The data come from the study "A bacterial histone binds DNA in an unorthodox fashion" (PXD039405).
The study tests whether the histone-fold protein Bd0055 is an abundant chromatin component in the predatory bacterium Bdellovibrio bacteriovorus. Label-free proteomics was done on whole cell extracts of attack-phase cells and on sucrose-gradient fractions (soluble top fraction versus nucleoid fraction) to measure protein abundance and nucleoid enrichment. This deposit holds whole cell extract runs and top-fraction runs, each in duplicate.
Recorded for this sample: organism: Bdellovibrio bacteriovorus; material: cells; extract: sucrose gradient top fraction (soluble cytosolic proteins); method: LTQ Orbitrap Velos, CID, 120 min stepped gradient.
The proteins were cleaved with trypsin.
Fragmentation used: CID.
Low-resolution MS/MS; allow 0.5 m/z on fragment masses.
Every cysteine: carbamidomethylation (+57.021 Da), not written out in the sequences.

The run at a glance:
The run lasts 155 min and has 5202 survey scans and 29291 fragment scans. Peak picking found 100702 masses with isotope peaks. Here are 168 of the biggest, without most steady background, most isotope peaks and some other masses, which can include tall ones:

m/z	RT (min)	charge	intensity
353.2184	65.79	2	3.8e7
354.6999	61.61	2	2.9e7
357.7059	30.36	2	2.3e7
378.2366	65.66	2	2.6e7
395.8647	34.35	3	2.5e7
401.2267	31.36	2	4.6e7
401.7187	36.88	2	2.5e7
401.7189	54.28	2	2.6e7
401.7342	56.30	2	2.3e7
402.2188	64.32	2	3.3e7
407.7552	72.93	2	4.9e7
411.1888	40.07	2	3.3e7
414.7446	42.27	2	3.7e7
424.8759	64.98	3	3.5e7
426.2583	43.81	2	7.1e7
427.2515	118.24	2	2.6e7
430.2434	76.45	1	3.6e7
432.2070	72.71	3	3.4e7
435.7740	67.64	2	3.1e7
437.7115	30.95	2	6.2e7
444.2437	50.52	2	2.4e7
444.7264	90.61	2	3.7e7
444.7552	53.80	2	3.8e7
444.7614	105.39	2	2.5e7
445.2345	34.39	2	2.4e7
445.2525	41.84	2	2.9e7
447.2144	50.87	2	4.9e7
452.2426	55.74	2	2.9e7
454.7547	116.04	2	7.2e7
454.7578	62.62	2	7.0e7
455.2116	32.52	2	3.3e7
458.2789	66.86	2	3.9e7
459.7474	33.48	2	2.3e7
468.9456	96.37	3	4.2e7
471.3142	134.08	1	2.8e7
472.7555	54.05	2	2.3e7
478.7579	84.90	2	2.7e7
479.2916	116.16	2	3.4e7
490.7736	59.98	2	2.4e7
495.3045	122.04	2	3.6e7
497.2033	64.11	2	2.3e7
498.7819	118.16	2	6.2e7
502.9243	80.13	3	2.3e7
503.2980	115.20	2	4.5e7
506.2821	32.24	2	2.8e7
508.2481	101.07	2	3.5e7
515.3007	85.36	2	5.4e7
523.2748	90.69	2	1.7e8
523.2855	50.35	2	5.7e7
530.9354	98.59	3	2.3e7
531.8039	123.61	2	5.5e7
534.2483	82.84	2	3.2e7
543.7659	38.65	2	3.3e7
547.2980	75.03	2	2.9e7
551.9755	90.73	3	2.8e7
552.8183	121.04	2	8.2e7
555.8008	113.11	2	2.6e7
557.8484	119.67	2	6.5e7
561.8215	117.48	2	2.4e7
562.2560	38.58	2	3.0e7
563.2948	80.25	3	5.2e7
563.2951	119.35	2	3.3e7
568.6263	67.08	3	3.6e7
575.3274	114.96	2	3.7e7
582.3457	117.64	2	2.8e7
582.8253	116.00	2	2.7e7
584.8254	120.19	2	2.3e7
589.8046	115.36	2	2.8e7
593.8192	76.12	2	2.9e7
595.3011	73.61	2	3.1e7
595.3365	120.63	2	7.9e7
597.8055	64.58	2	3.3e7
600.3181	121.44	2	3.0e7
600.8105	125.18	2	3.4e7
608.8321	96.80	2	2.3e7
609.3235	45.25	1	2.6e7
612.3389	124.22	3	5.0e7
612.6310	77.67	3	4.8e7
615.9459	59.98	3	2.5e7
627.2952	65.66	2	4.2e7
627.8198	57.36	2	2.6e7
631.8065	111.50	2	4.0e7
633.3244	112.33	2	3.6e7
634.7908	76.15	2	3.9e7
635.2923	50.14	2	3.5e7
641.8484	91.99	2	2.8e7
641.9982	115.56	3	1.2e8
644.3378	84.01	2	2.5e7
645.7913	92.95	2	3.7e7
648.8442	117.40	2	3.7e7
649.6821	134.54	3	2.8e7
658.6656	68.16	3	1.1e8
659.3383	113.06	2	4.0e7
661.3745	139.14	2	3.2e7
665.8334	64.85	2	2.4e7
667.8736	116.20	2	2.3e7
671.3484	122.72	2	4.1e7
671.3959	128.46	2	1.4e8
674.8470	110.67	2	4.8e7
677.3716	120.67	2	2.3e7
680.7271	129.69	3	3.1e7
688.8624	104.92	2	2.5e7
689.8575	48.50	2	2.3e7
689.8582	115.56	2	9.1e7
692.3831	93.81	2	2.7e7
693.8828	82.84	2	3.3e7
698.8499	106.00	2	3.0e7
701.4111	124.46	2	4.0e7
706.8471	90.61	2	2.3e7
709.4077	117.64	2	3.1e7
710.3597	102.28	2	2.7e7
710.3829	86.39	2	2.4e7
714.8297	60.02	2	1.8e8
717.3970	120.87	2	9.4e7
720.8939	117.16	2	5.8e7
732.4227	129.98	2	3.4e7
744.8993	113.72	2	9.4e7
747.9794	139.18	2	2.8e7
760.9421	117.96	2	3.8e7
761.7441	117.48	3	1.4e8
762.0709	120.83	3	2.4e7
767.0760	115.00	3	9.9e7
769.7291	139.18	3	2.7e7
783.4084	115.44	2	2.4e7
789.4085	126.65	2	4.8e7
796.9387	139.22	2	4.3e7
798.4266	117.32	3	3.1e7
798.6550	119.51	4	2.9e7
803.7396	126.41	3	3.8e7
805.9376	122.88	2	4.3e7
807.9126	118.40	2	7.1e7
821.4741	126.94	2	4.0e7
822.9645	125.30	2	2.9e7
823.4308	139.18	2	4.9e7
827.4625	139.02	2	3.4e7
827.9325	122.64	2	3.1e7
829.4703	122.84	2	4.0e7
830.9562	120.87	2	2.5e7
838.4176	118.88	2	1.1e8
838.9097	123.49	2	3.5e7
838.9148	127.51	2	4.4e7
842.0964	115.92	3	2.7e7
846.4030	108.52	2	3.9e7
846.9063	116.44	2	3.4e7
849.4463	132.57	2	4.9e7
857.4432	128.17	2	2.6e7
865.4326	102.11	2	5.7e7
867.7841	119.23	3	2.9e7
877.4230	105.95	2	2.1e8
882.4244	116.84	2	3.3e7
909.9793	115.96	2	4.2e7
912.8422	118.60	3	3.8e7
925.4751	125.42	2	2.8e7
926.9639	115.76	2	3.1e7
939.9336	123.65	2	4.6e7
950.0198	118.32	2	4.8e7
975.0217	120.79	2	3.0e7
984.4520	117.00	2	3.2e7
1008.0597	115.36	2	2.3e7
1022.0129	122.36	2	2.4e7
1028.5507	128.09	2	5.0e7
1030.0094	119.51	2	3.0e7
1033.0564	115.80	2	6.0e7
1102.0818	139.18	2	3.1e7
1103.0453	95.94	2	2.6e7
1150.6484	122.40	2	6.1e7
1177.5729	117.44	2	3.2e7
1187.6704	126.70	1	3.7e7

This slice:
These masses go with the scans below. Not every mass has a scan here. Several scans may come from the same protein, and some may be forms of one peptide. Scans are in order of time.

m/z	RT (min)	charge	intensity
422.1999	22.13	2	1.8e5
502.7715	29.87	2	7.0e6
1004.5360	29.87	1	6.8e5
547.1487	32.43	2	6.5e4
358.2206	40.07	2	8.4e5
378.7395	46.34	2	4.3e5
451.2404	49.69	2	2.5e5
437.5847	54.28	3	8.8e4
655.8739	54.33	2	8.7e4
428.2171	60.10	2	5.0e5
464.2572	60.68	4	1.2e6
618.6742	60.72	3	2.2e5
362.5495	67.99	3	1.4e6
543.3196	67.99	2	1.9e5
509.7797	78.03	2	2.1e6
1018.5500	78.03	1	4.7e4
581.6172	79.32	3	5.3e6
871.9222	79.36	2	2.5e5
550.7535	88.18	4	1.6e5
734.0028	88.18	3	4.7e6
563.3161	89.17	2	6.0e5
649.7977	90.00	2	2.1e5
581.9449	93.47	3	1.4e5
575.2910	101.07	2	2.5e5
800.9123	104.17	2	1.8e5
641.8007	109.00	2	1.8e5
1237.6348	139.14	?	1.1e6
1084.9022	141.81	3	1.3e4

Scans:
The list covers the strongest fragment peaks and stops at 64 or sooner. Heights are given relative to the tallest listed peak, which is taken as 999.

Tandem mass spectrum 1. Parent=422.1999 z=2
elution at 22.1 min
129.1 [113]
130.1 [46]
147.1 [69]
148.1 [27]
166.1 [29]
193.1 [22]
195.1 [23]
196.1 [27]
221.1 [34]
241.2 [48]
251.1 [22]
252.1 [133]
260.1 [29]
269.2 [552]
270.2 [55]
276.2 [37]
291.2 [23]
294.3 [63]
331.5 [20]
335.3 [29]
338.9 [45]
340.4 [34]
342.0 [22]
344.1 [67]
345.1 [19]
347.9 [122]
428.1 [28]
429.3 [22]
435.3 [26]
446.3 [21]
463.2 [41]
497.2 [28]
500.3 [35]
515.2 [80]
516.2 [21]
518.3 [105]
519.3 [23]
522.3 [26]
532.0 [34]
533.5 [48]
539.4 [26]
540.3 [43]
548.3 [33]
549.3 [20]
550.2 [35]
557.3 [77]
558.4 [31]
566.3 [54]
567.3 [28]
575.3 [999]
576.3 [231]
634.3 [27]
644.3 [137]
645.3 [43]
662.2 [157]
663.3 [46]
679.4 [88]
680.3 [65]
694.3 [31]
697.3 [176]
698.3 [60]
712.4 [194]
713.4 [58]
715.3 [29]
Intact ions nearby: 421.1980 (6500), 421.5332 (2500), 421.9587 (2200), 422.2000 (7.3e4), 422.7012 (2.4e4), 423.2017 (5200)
Candidate: MHGHSFK 99%
From: 6-carboxy-5,6,7,8-tetrahydropterin synthase (ygcM, Q6MLY9)
Ion assignments: {"129.1": "y1-18", "147.1": "y1", "241.2": "a2", "251.1": "b2-18", "252.1": "b2-17", "269.2": "b2", "294.3": "y2", "347.9": "y6-18^2", "463.2": "b4", "500.3": "y4-18", "518.3": "y4", "519.3": "y4 isotope", "550.2": "b5", "557.3": "y5-18", "558.4": "y5-18 isotope", "575.3": "y5", "576.3": "y5 isotope", "679.4": "b6-18", "694.3": "y6-18", "697.3": "b6", "698.3": "b6 isotope", "712.4": "y6", "713.4": "y6 isotope"}

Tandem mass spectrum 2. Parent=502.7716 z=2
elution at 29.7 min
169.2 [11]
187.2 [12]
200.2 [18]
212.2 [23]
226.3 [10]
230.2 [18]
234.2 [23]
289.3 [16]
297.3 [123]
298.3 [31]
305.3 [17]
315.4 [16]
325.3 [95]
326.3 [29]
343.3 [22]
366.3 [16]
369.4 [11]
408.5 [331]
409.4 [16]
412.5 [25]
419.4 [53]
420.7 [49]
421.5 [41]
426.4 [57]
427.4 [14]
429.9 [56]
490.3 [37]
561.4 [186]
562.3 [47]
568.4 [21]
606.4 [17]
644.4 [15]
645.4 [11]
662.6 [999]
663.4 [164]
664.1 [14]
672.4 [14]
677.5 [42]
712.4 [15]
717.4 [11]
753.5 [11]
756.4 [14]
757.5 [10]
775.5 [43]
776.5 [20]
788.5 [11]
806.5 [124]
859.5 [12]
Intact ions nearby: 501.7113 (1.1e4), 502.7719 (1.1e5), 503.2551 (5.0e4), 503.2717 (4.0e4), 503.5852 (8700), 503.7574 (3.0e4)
Candidate: AGTITAANASK 99%
From: Probable acetyl-CoA acetyltransferase (Bd2095, Q6MLB9)
Ion assignments: {"212.2": "b3-18", "234.2": "y2", "325.3": "b4-18", "343.3": "b4", "419.4": "y4", "426.4": "b5-18", "427.4": "b5-18 isotope", "490.3": "y5", "561.4": "y6", "562.3": "y6 isotope", "568.4": "b7-18", "662.6": "y7", "775.5": "y8", "776.5": "y8 isotope"}

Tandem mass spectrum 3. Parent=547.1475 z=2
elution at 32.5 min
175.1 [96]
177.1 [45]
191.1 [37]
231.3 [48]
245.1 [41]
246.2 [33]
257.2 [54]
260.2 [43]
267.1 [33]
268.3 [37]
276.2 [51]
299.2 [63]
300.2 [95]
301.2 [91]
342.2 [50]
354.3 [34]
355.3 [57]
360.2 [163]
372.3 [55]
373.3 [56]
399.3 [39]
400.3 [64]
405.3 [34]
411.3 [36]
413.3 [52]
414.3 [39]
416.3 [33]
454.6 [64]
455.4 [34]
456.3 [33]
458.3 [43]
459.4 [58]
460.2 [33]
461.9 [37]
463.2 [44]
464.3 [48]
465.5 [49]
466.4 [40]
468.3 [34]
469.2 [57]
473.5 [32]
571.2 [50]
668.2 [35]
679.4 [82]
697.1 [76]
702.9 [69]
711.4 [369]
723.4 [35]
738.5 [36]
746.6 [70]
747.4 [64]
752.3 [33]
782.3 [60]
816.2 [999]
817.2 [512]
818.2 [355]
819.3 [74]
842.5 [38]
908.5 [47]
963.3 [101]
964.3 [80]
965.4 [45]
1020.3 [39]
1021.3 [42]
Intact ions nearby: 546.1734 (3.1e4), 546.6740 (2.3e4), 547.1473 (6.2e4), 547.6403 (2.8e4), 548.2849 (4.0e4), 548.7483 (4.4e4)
Candidate: not identified

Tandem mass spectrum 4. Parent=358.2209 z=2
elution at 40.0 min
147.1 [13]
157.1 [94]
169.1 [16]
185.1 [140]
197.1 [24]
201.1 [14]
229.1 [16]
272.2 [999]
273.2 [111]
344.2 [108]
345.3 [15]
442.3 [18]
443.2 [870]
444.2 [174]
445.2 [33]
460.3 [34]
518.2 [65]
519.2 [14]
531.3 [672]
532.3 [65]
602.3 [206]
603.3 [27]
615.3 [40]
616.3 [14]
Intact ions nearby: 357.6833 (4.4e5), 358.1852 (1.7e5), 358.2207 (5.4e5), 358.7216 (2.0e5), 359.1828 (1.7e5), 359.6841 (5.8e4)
Candidate: LAAEIAK 80%
From: Signal peptide peptidase (sppA, Q6MP04), if the peptide is right
Ion assignments: {"147.1": "y1", "157.1": "a2", "185.1": "b2", "442.3": "y4-18", "443.2": "y4-17", "444.2": "y4-17 isotope", "460.3": "y4", "531.3": "y5", "532.3": "y5 isotope", "602.3": "y6", "603.3": "y6 isotope"}

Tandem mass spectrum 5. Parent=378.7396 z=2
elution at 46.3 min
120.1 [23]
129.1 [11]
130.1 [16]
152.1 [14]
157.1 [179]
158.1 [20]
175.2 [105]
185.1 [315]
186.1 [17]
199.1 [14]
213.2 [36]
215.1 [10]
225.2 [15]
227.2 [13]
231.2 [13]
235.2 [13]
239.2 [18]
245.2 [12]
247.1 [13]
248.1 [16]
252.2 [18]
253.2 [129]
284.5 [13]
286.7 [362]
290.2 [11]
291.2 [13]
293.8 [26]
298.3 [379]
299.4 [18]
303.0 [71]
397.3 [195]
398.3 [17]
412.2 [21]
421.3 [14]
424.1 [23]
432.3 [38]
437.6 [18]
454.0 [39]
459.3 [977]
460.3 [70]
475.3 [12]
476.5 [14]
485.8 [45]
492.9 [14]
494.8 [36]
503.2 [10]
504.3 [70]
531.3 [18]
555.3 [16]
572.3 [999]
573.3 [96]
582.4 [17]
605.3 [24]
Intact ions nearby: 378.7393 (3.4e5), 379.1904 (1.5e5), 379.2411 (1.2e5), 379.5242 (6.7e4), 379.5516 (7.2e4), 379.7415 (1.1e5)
Candidate: ALIVGQR 98%
From: Carboxyl-terminal protease (ctpA, Q6MRC0)
Ion assignments: {"157.1": "a2 or y1-18", "175.2": "y1", "185.1": "b2", "286.7": "y5^2", "298.3": "b3", "303.0": "y2", "397.3": "b4", "398.3": "b4 isotope", "459.3": "y4", "460.3": "y4 isotope", "572.3": "y5", "573.3": "y5 isotope"}

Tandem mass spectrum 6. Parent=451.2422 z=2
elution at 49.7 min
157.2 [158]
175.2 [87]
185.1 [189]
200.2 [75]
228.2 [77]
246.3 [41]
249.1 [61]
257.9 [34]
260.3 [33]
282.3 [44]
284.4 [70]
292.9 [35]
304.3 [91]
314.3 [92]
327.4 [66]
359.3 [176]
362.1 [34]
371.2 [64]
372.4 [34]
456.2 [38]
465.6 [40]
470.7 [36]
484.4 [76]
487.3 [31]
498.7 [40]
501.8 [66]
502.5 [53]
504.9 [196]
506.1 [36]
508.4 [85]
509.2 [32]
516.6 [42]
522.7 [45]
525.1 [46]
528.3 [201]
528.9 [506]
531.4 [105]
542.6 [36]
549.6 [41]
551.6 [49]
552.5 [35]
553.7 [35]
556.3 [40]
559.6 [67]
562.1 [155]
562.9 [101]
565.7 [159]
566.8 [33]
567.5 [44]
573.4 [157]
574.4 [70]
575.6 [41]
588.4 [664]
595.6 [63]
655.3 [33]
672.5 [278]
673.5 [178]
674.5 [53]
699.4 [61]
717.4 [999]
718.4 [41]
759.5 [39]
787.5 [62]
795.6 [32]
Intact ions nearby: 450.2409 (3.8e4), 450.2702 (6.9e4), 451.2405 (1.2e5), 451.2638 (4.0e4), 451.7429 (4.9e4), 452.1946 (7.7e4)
Candidate: ALEGLNER 80%
From: Adenylate cyclase (cyaA, Q6MNW4), if the peptide is right
Ion assignments: {"157.2": "y1-18 or a2", "175.2": "y1", "185.1": "b2", "304.3": "y2", "314.3": "b3", "359.3": "y6^2", "484.4": "b5", "531.4": "y4", "588.4": "y5", "717.4": "y6", "718.4": "y6 isotope"}

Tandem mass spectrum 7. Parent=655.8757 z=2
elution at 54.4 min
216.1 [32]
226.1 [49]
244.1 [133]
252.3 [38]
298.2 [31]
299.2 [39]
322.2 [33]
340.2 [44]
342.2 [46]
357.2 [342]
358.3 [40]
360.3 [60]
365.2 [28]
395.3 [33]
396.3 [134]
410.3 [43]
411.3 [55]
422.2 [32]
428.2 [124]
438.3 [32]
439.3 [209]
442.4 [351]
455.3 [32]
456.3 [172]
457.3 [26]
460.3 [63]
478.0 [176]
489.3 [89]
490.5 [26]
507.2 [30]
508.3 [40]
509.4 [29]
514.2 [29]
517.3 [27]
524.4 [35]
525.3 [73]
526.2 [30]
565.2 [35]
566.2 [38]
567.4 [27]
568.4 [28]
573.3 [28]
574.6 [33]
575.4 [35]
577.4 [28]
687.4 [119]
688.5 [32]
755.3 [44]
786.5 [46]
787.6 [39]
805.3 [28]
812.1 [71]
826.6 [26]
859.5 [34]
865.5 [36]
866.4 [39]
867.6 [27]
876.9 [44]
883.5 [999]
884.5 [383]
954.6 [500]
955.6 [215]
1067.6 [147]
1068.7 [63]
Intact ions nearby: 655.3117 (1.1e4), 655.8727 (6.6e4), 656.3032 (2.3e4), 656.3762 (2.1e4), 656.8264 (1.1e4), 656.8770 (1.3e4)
Candidate: NEIAPVVVEGRK 99%
From: Probable acetyl-CoA acetyltransferase (Bd2095, Q6MLB9)
Ion assignments: {"216.1": "a2", "226.1": "b2-18", "244.1": "b2", "340.2": "b3-17", "342.2": "y3-18", "357.2": "b3", "358.3": "b3 isotope", "360.3": "y3", "410.3": "b4-18", "411.3": "b4-17", "428.2": "b4", "442.4": "y8^2", "478.0": "y9^2", "489.3": "y4", "490.5": "y4 isotope", "507.2": "b5-18", "508.3": "b5-17", "525.3": "b5", "526.2": "b5 isotope", "687.4": "y6", "688.5": "y6 isotope", "786.5": "y7", "865.5": "y8-18", "883.5": "y8", "884.5": "y8 isotope", "954.6": "y9", "955.6": "y9 isotope", "1067.6": "y10", "1068.7": "y10 isotope"}

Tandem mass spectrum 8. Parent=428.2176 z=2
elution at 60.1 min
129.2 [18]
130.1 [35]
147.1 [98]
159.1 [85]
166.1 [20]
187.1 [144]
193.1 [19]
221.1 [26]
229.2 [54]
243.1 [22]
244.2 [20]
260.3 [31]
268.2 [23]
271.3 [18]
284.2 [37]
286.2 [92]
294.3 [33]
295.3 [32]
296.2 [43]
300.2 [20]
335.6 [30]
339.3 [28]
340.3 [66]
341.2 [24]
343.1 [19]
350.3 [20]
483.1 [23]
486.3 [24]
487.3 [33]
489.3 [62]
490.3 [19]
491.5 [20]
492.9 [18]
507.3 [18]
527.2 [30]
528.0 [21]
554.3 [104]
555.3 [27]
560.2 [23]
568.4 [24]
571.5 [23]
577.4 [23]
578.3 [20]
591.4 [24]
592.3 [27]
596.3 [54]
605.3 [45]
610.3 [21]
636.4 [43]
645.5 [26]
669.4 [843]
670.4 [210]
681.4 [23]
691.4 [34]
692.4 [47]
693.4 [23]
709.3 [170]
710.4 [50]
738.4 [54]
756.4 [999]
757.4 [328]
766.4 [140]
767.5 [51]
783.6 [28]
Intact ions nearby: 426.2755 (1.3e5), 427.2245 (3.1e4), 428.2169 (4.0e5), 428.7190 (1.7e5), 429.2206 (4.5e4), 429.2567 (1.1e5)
Candidate: VSDM[Oxidation]FLK 99%
From: Carboxyl-terminal protease (ctpA, Q6MRC0)
Ion assignments: {"129.2": "y1-18", "130.1": "y1-17", "147.1": "y1", "159.1": "a2", "187.1": "b2", "243.1": "y2-17", "260.3": "y2", "284.2": "b3-18", "554.3": "y4", "555.3": "y4 isotope", "596.3": "b5", "669.4": "y5", "670.4": "y5 isotope", "681.4": "a6", "691.4": "b6-18", "709.3": "b6", "710.4": "b6 isotope", "738.4": "y6-18", "756.4": "y6", "757.4": "y6 isotope"}

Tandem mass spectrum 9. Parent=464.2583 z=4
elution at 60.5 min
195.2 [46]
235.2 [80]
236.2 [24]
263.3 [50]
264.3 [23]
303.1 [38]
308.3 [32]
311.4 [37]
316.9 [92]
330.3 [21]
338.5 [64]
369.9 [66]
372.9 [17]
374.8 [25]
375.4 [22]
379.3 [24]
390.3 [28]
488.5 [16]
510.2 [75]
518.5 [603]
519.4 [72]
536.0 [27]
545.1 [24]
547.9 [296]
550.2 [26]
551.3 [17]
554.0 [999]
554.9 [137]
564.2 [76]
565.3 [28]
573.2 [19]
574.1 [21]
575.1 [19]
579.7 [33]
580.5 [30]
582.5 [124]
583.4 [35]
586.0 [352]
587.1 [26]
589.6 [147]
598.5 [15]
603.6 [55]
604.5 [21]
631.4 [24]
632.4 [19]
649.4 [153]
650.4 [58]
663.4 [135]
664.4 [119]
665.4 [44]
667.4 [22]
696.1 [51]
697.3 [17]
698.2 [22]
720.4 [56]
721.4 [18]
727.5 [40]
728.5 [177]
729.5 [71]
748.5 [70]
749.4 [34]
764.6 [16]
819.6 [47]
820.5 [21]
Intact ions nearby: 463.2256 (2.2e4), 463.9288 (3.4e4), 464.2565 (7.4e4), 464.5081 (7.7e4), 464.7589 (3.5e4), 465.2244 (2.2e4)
Candidate: VNIHGGAVAIGHPIGASGAR 99%
From: Probable acetyl-CoA acetyltransferase (Bd2095, Q6MLB9)
Ion assignments: {"303.1": "y3", "390.3": "y4", "518.5": "y11^2 or y6", "547.9": "y18^3", "554.0": "y12^2", "586.0": "y19^3", "649.4": "b7", "650.4": "b7 isotope", "667.4": "y15^2", "696.1": "y16^2", "728.5": "y8", "729.5": "y8 isotope", "748.5": "b8", "749.4": "b8 isotope", "819.6": "b9", "820.5": "b9 isotope"}

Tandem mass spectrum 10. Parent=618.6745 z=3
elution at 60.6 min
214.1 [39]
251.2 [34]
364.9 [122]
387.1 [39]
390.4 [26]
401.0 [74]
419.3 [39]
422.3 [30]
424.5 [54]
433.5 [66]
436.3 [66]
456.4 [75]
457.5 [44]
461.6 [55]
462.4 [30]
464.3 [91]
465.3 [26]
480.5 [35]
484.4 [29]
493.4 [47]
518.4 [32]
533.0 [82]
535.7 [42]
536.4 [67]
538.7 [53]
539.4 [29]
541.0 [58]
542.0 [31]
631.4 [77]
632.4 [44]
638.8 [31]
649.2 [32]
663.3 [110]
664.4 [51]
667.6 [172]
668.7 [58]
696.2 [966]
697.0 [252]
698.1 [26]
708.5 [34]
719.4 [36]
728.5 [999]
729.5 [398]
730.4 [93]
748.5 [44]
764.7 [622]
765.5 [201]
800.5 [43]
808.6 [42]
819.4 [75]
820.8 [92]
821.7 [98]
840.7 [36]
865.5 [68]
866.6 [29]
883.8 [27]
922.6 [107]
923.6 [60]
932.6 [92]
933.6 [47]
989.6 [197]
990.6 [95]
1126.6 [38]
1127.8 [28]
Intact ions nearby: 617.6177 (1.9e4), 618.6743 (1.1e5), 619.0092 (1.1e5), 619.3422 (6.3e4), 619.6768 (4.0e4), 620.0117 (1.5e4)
The same neutral mass as scan 9, at another charge and at about the same time. Shared peaks include that scan's b8, b9, y4, y8, y15^2 and y16^2.
Candidate: VNIHGGAVAIGHPIGASGAR 99%
From: Probable acetyl-CoA acetyltransferase (Bd2095, Q6MLB9)
Ion assignments: {"214.1": "b2", "364.9": "y8^2", "390.4": "y4", "436.3": "a4", "464.3": "b4", "465.3": "b4 isotope", "493.4": "a5", "638.8": "y14^2", "667.6": "y15^2", "696.2": "y16^2", "728.5": "y8", "729.5": "y8 isotope", "748.5": "b8", "764.7": "y17^2", "819.4": "b9", "820.8": "y18^2", "865.5": "y9", "866.6": "y9 isotope", "922.6": "y10", "923.6": "y10 isotope", "932.6": "b10", "933.6": "b10 isotope", "989.6": "b11", "990.6": "b11 isotope", "1126.6": "b12", "1127.8": "b12 isotope"}

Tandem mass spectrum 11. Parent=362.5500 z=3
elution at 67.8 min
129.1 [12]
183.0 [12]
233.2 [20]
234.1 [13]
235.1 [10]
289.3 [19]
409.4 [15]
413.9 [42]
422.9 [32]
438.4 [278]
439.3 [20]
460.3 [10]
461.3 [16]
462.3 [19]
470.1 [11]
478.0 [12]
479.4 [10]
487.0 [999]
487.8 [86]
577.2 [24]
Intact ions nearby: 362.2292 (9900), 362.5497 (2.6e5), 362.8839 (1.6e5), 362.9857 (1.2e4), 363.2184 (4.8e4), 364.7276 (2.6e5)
Candidate: IPGLKPAFDK 99%
From: Probable acetyl-CoA acetyltransferase (Bd2095, Q6MLB9)
Ion assignments: {"438.4": "y8^2", "487.0": "y9^2", "577.2": "y5"}

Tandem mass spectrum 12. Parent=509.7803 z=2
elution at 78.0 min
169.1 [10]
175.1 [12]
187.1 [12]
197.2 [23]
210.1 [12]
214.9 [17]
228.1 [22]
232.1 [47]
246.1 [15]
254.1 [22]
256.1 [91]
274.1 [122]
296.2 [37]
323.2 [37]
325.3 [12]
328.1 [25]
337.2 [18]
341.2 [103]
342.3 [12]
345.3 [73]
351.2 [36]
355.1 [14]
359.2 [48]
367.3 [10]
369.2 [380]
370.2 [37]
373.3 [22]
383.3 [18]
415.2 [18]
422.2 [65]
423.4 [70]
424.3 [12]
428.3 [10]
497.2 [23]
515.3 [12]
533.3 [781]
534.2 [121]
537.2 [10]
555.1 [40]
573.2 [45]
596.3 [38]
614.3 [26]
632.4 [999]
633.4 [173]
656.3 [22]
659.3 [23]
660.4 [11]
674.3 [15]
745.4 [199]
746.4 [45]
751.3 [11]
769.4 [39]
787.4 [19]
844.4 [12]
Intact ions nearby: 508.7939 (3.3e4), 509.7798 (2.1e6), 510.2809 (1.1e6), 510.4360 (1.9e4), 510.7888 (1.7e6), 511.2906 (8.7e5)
Candidate: DGTIVSTIGR 99%
From: Carboxyl-terminal protease (ctpA, Q6MRC0)
Ion assignments: {"232.1": "y2", "256.1": "b3-18", "274.1": "b3", "328.1": "y3-17", "345.3": "y3", "359.2": "a4", "369.2": "b4-18", "373.3": "y7^2", "533.3": "y5", "534.2": "y5 isotope", "573.2": "b6", "614.3": "y6-18", "632.4": "y6", "633.4": "y6 isotope", "656.3": "b7-18", "674.3": "b7", "745.4": "y7", "746.4": "y7 isotope", "769.4": "b8-18", "787.4": "b8"}

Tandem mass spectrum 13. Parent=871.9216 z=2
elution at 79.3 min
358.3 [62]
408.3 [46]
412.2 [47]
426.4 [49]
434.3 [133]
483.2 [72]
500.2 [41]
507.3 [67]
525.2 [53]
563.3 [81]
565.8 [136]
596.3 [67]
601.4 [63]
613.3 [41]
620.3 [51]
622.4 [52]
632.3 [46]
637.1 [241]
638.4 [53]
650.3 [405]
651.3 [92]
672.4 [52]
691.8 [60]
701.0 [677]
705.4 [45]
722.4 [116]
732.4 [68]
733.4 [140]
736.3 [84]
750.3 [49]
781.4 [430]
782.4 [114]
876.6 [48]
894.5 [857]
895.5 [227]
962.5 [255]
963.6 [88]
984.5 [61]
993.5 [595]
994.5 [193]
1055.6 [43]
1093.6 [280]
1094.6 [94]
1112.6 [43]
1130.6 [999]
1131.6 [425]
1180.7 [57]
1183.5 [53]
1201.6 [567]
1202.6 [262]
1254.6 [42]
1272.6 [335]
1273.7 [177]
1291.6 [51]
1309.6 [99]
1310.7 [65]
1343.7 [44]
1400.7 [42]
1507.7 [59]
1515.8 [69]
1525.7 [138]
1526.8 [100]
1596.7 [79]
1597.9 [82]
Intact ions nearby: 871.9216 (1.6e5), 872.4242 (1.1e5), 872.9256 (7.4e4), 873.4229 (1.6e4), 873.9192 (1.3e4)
Candidate: INDGAAAHVLMSESEAK 99%
From: Probable acetyl-CoA acetyltransferase (Bd2095, Q6MLB9)
Ion assignments: {"434.3": "y4", "525.2": "b6-17", "563.3": "y5", "565.8": "y10^2", "596.3": "b7-17", "601.4": "y11^2", "613.3": "b7", "632.3": "y6-18", "637.1": "y12^2", "650.3": "y6", "651.3": "y6 isotope", "672.4": "y13^2", "701.0": "y14^2", "722.4": "a8", "732.4": "b8-18", "733.4": "b8-17", "750.3": "b8", "781.4": "y7", "782.4": "y7 isotope", "876.6": "y8-18", "894.5": "y8", "895.5": "y8 isotope", "962.5": "b10", "963.6": "b10 isotope", "993.5": "y9", "994.5": "y9 isotope", "1093.6": "b11", "1094.6": "b11 isotope", "1112.6": "y10-18", "1130.6": "y10", "1131.6": "y10 isotope", "1180.7": "b12", "1201.6": "y11", "1202.6": "y11 isotope", "1254.6": "y12-18", "1272.6": "y12", "1273.7": "y12 isotope", "1291.6": "b13-18", "1309.6": "b13", "1310.7": "b13 isotope", "1343.7": "y13", "1400.7": "y14", "1507.7": "b15-18", "1515.8": "y15", "1525.7": "b15", "1526.8": "b15 isotope", "1596.7": "b16"}

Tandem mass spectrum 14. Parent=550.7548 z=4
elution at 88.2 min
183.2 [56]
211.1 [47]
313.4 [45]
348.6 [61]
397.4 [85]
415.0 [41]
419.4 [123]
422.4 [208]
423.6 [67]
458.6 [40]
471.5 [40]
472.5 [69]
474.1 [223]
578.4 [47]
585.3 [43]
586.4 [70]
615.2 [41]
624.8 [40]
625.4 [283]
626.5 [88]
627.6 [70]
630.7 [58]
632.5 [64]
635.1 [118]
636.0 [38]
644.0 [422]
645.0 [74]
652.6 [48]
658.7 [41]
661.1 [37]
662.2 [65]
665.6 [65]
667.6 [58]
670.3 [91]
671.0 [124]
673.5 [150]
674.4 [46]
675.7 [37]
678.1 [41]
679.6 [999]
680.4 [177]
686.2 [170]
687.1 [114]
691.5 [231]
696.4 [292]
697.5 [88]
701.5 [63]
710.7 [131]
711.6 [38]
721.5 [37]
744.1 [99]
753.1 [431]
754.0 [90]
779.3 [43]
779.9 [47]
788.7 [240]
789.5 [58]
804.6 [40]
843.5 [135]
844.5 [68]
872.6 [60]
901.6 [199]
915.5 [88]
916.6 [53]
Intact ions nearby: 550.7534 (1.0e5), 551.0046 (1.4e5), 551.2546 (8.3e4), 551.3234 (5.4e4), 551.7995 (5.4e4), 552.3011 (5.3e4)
Candidate: EHNFTREEQDAFAIDSYK 99%
From: Probable acetyl-CoA acetyltransferase (Bd2095, Q6MLB9)
Ion assignments: {"397.4": "y3", "422.4": "y7^2", "586.4": "b9^2", "625.4": "y5", "626.5": "y5 isotope", "635.1": "b10-18^2 or y11-18^2", "644.0": "y11^2 or b10^2", "670.3": "b11-18^2", "679.6": "b11^2", "696.4": "y6", "697.5": "y6 isotope", "744.1": "b12-18^2", "753.1": "b12^2", "788.7": "b13^2", "843.5": "y7", "844.5": "y7 isotope", "901.6": "y15-18^2"}

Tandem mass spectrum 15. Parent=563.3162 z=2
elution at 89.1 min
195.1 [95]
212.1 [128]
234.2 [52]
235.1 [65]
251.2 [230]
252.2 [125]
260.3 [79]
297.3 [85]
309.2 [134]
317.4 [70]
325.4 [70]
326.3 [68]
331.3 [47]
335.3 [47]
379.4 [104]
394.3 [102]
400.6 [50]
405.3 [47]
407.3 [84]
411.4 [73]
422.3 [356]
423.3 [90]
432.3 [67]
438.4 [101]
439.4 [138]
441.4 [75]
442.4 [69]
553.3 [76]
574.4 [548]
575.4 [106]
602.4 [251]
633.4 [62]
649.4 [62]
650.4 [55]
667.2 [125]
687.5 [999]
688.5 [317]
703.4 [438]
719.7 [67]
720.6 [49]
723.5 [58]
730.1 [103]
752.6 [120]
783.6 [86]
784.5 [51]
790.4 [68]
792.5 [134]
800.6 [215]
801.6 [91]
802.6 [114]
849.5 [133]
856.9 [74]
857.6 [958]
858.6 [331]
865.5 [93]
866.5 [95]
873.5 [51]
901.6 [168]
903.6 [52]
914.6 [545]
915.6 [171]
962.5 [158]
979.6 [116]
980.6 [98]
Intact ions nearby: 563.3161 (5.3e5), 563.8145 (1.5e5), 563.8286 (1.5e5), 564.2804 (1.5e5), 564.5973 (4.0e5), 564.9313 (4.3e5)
Candidate: NPGGLLDQAIK 99%
From: Carboxyl-terminal protease (ctpA, Q6MRC0)
Ion assignments: {"195.1": "b2-17", "212.1": "b2", "251.2": "b3-18", "260.3": "y2", "309.2": "b4-17", "326.3": "b4", "331.3": "y3", "335.3": "y6-18^2", "422.3": "b5-17", "423.3": "b5-17 isotope", "439.4": "b5", "441.4": "y4-18", "574.4": "y5", "575.4": "y5 isotope", "649.4": "b7-18", "687.5": "y6", "688.5": "y6 isotope", "800.6": "y7", "801.6": "y7 isotope", "849.5": "b9-17", "857.6": "y8", "858.6": "y8 isotope", "866.5": "b9", "914.6": "y9", "915.6": "y9 isotope", "962.5": "b10-17", "979.6": "b10"}

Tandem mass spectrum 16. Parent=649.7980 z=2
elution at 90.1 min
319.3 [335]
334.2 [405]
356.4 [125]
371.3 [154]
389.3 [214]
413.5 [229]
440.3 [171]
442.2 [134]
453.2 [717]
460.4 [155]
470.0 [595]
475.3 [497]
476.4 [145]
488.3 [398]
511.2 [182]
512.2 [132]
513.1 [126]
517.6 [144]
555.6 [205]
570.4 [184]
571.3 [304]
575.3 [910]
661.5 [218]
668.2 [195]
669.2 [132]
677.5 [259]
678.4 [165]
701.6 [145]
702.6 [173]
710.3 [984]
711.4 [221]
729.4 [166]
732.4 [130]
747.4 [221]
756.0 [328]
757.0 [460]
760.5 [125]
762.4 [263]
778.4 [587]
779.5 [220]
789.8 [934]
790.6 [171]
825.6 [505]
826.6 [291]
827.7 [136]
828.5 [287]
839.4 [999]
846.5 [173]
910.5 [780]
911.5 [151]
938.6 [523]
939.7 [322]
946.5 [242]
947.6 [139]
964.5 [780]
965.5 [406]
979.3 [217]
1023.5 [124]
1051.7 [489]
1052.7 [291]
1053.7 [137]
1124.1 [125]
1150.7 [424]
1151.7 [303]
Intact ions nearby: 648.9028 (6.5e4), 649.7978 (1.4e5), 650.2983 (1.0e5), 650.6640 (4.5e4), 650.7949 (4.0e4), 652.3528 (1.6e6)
Candidate: GMSLAEASVM[Oxidation]MR 50%; or GMSLAEASVMM[Oxidation]R 45%
The fragments leave the site open.
From: Carboxyl-terminal protease (ctpA, Q6MRC0)
Ion assignments for the leading candidate: {"371.3": "b4-18", "389.3": "b4", "442.2": "b5-18", "453.2": "y3", "460.4": "b5", "571.3": "b6-18", "710.3": "y6", "711.4": "y6 isotope", "729.4": "b8-18", "747.4": "b8", "828.5": "b9-18", "839.4": "y7", "846.5": "b9", "910.5": "y8", "911.5": "y8 isotope", "1023.5": "y9"}

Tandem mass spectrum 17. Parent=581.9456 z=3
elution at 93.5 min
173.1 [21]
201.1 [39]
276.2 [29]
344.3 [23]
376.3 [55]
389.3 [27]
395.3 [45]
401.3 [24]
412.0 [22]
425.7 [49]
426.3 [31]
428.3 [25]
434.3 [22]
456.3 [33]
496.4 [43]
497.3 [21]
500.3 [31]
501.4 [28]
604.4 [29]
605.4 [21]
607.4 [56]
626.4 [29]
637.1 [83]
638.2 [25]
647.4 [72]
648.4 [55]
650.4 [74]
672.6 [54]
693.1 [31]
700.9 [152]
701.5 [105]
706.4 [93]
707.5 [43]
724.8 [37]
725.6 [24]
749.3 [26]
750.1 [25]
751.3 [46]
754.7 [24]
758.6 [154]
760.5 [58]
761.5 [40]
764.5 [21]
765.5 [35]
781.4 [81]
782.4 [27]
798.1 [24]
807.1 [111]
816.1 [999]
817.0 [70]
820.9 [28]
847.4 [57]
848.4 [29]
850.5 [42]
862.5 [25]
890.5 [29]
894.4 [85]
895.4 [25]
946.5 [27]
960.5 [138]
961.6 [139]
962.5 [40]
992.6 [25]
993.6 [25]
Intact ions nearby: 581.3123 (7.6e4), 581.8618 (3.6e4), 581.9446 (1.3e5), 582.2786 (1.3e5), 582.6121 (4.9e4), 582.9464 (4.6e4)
Relative to scan 13, the neutral mass is about 0.99 Da heavier. Shared peaks include scan 13's y4, y6, y7, y8, y9, y12^2 and y14^2.
Candidate: IN[Deamidated]DGAAAHVLMSESEAK 98%
From: Probable acetyl-CoA acetyltransferase (Bd2095, Q6MLB9)
Ion assignments: {"344.3": "b3", "376.3": "b8^2", "434.3": "y4", "637.1": "y12^2", "650.4": "y6", "700.9": "y14^2", "751.3": "b8", "758.6": "y15^2", "781.4": "y7", "782.4": "y7 isotope", "807.1": "y16-18^2", "816.1": "y16^2", "850.5": "b9", "894.4": "y8", "895.4": "y8 isotope", "993.6": "y9"}

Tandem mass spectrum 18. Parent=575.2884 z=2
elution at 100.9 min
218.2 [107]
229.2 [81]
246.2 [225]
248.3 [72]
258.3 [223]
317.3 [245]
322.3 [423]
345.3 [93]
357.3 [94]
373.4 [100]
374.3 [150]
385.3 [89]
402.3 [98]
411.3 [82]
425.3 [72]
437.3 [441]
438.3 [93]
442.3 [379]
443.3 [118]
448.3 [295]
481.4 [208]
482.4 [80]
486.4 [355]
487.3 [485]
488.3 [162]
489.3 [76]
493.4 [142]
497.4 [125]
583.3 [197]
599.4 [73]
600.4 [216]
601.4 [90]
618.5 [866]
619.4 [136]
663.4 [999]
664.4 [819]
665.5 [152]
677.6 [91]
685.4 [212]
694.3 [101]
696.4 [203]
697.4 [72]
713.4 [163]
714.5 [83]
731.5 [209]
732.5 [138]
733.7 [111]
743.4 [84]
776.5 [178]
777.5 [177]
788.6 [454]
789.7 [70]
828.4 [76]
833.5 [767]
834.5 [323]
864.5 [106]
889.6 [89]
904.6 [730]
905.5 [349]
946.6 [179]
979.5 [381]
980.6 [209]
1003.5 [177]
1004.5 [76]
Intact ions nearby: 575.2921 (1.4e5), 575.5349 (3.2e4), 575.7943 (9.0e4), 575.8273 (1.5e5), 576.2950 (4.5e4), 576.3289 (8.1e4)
Candidate: NMAGLLIDM[Oxidation]R 99%
From: Carboxyl-terminal protease (ctpA, Q6MRC0)
Ion assignments: {"218.2": "a2", "229.2": "b2-17", "246.2": "b2", "317.3": "b3", "322.3": "y2", "357.3": "b4-17", "374.3": "b4", "437.3": "y3", "438.3": "y3 isotope", "487.3": "b5", "488.3": "b5 isotope", "583.3": "b6-17", "600.4": "b6", "601.4": "b6 isotope", "663.4": "y5", "685.4": "a7", "696.4": "b7-17", "697.4": "b7-17 isotope", "713.4": "b7", "714.5": "b7 isotope", "776.5": "y6", "828.4": "b8", "833.5": "y7", "834.5": "y7 isotope", "904.6": "y8", "905.5": "y8 isotope"}

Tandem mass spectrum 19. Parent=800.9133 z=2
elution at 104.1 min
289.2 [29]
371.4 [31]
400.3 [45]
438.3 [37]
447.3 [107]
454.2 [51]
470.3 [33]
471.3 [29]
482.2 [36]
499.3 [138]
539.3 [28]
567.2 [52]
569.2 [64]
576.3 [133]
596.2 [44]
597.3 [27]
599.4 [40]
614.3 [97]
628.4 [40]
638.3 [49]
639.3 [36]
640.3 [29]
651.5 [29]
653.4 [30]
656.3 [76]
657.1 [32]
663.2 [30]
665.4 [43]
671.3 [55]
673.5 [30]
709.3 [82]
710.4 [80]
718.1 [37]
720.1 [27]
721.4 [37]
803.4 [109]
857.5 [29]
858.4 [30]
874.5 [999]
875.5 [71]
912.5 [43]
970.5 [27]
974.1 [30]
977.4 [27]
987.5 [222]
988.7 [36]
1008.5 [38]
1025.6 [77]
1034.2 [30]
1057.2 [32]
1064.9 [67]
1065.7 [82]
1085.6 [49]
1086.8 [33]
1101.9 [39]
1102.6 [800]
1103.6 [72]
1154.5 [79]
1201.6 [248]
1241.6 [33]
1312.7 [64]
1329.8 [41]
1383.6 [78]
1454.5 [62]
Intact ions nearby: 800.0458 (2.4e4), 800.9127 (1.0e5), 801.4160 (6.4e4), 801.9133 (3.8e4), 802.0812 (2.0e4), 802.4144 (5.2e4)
Candidate: AAEQVDIANLESAAAK 99%
From: Adenylate cyclase (cyaA, Q6MNW4)
Ion assignments: {"289.2": "y3", "400.3": "b4", "447.3": "y5", "482.2": "b5-17", "499.3": "b5", "576.3": "y6", "596.2": "b6-18", "614.3": "b6", "665.4": "y13^2", "671.3": "y7-18", "709.3": "b7-18", "803.4": "y8", "857.5": "y9-17", "874.5": "y9", "875.5": "y9 isotope", "912.5": "b9", "970.5": "y10-17", "987.5": "y10", "988.7": "y10 isotope", "1008.5": "b10-17", "1025.6": "b10", "1085.6": "y11-17", "1086.8": "y11-17 isotope", "1102.6": "y11", "1103.6": "y11 isotope", "1154.5": "b11", "1201.6": "y12", "1241.6": "b12", "1329.8": "y13", "1383.6": "b14"}

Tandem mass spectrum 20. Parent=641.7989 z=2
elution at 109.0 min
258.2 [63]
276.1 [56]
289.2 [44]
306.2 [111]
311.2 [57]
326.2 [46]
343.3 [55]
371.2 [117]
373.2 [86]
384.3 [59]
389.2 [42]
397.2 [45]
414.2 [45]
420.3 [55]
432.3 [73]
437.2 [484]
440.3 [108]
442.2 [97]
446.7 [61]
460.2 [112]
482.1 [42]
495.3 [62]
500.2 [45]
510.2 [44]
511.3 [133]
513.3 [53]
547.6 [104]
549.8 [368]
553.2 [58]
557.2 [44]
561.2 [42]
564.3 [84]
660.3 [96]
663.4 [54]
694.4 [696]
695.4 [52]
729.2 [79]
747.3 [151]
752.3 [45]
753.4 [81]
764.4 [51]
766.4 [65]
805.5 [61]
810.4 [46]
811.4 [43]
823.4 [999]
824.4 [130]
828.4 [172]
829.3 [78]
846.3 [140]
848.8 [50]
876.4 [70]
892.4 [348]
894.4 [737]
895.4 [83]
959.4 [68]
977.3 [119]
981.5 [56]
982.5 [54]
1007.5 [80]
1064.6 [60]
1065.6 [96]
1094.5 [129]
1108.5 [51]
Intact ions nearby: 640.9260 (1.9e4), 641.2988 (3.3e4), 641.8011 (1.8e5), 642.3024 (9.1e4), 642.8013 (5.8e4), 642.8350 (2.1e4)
Candidate: GMSLAEASVMMR 99%
From: Carboxyl-terminal protease (ctpA, Q6MRC0)
Ion assignments: {"258.2": "b3-18", "276.1": "b3", "289.2": "y2-17", "306.2": "y2", "371.2": "b4-18", "389.2": "b4", "420.3": "y3-17", "432.3": "a5", "437.2": "y3", "442.2": "b5-18", "460.2": "b5", "547.6": "y10^2", "561.2": "a6", "660.3": "b7", "694.4": "y6", "695.4": "y6 isotope", "747.3": "b8", "823.4": "y7", "824.4": "y7 isotope", "828.4": "b9-18", "829.3": "b9-18 isotope", "846.3": "b9", "876.4": "y8-18", "894.4": "y8", "895.4": "y8 isotope", "959.4": "b10-18", "977.3": "b10", "1007.5": "y9", "1094.5": "y10", "1108.5": "b11"}

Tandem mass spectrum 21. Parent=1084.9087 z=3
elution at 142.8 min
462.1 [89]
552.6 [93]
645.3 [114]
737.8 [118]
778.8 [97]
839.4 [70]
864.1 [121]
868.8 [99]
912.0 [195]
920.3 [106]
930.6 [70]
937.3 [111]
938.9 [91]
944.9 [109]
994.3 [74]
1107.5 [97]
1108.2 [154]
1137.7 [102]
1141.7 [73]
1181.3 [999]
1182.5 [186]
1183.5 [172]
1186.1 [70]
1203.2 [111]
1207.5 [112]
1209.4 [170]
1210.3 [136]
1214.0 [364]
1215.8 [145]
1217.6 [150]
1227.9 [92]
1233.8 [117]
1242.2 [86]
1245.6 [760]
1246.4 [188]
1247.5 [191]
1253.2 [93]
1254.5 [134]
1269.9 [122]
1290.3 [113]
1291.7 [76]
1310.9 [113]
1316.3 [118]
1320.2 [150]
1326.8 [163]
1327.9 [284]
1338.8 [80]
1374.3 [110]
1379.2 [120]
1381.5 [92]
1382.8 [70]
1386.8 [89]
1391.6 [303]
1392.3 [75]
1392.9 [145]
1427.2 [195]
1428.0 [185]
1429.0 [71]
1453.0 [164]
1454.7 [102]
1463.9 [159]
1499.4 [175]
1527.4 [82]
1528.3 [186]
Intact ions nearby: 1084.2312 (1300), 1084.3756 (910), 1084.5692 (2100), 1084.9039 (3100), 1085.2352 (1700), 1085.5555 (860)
Candidate: AFGADLLISDTVIEKIGEDFKTELAGAAEVK selected as M+2 50%
From: Adenylate cyclase (cyaA, Q6MNW4), if the peptide is right
Ion assignments: {"462.1": "b5", "645.3": "y7", "839.4": "y16^2", "930.6": "y26^3", "937.3": "b18^2", "994.3": "b19^2", "1245.6": "y12-18", "1246.4": "y12-18 isotope", "1247.5": "b23^2", "1338.8": "y25^2", "1453.0": "y27^2"}

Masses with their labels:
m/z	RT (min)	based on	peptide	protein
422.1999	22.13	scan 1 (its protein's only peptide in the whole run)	MHGHSFK	ygcM (rests on one peptide)
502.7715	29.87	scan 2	AGTITAANASK	Probable acetyl-CoA acetyltransferase (Q6MLB9)
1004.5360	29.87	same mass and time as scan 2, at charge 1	AGTITAANASK	Probable acetyl-CoA acetyltransferase (Q6MLB9)
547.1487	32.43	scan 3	unlabelled	-
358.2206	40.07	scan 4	LAAEIAK (uncertain)	sppA, if the peptide is right
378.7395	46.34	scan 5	ALIVGQR	ctpA
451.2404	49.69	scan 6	ALEGLNER (uncertain)	cyaA, if the peptide is right
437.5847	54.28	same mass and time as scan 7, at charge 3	NEIAPVVVEGRK	Probable acetyl-CoA acetyltransferase (Q6MLB9)
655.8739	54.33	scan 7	NEIAPVVVEGRK	Probable acetyl-CoA acetyltransferase (Q6MLB9)
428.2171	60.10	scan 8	VSDM[Oxidation]FLK	ctpA
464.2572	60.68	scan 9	VNIHGGAVAIGHPIGASGAR	Probable acetyl-CoA acetyltransferase (Q6MLB9)
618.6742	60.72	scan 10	VNIHGGAVAIGHPIGASGAR	Probable acetyl-CoA acetyltransferase (Q6MLB9)
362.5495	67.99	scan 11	IPGLKPAFDK	Probable acetyl-CoA acetyltransferase (Q6MLB9)
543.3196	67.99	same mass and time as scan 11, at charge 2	IPGLKPAFDK	Probable acetyl-CoA acetyltransferase (Q6MLB9)
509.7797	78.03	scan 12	DGTIVSTIGR	ctpA
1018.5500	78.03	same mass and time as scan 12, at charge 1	DGTIVSTIGR	ctpA
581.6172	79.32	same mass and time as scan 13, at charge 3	INDGAAAHVLMSESEAK	Probable acetyl-CoA acetyltransferase (Q6MLB9)
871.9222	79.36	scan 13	INDGAAAHVLMSESEAK	Probable acetyl-CoA acetyltransferase (Q6MLB9)
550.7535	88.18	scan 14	EHNFTREEQDAFAIDSYK	Probable acetyl-CoA acetyltransferase (Q6MLB9)
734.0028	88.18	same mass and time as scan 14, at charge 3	EHNFTREEQDAFAIDSYK	Probable acetyl-CoA acetyltransferase (Q6MLB9)
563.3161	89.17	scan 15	NPGGLLDQAIK	ctpA
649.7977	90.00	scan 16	GMSLAEASVM[Oxidation]MR (site uncertain)	ctpA
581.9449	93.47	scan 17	IN[Deamidated]DGAAAHVLMSESEAK	Probable acetyl-CoA acetyltransferase (Q6MLB9)
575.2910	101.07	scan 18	NMAGLLIDM[Oxidation]R	ctpA
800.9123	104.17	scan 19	AAEQVDIANLESAAAK	cyaA
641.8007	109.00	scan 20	GMSLAEASVMMR	ctpA
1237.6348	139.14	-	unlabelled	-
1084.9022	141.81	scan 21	AFGADLLISDTVIEKIGEDFKTELAGAAEVK selected as M+2 (uncertain)	cyaA, if the peptide is right

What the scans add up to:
- Scans 2, 7, 9, 10, 11, 13, 14 and 17: 6 peptides of Probable acetyl-CoA acetyltransferase (Bd2095, Q6MLB9). These scans cover residues 167-184, 197-208, 227-264 and 336-355 of its 391 residues.
- Scans 5, 8, 12, 15, 16, 18 and 20: 6 peptides of Carboxyl-terminal protease (ctpA, Q6MRC0). These scans cover residues 146-157, 229-238, 240-267 and 313-319 of its 458 residues.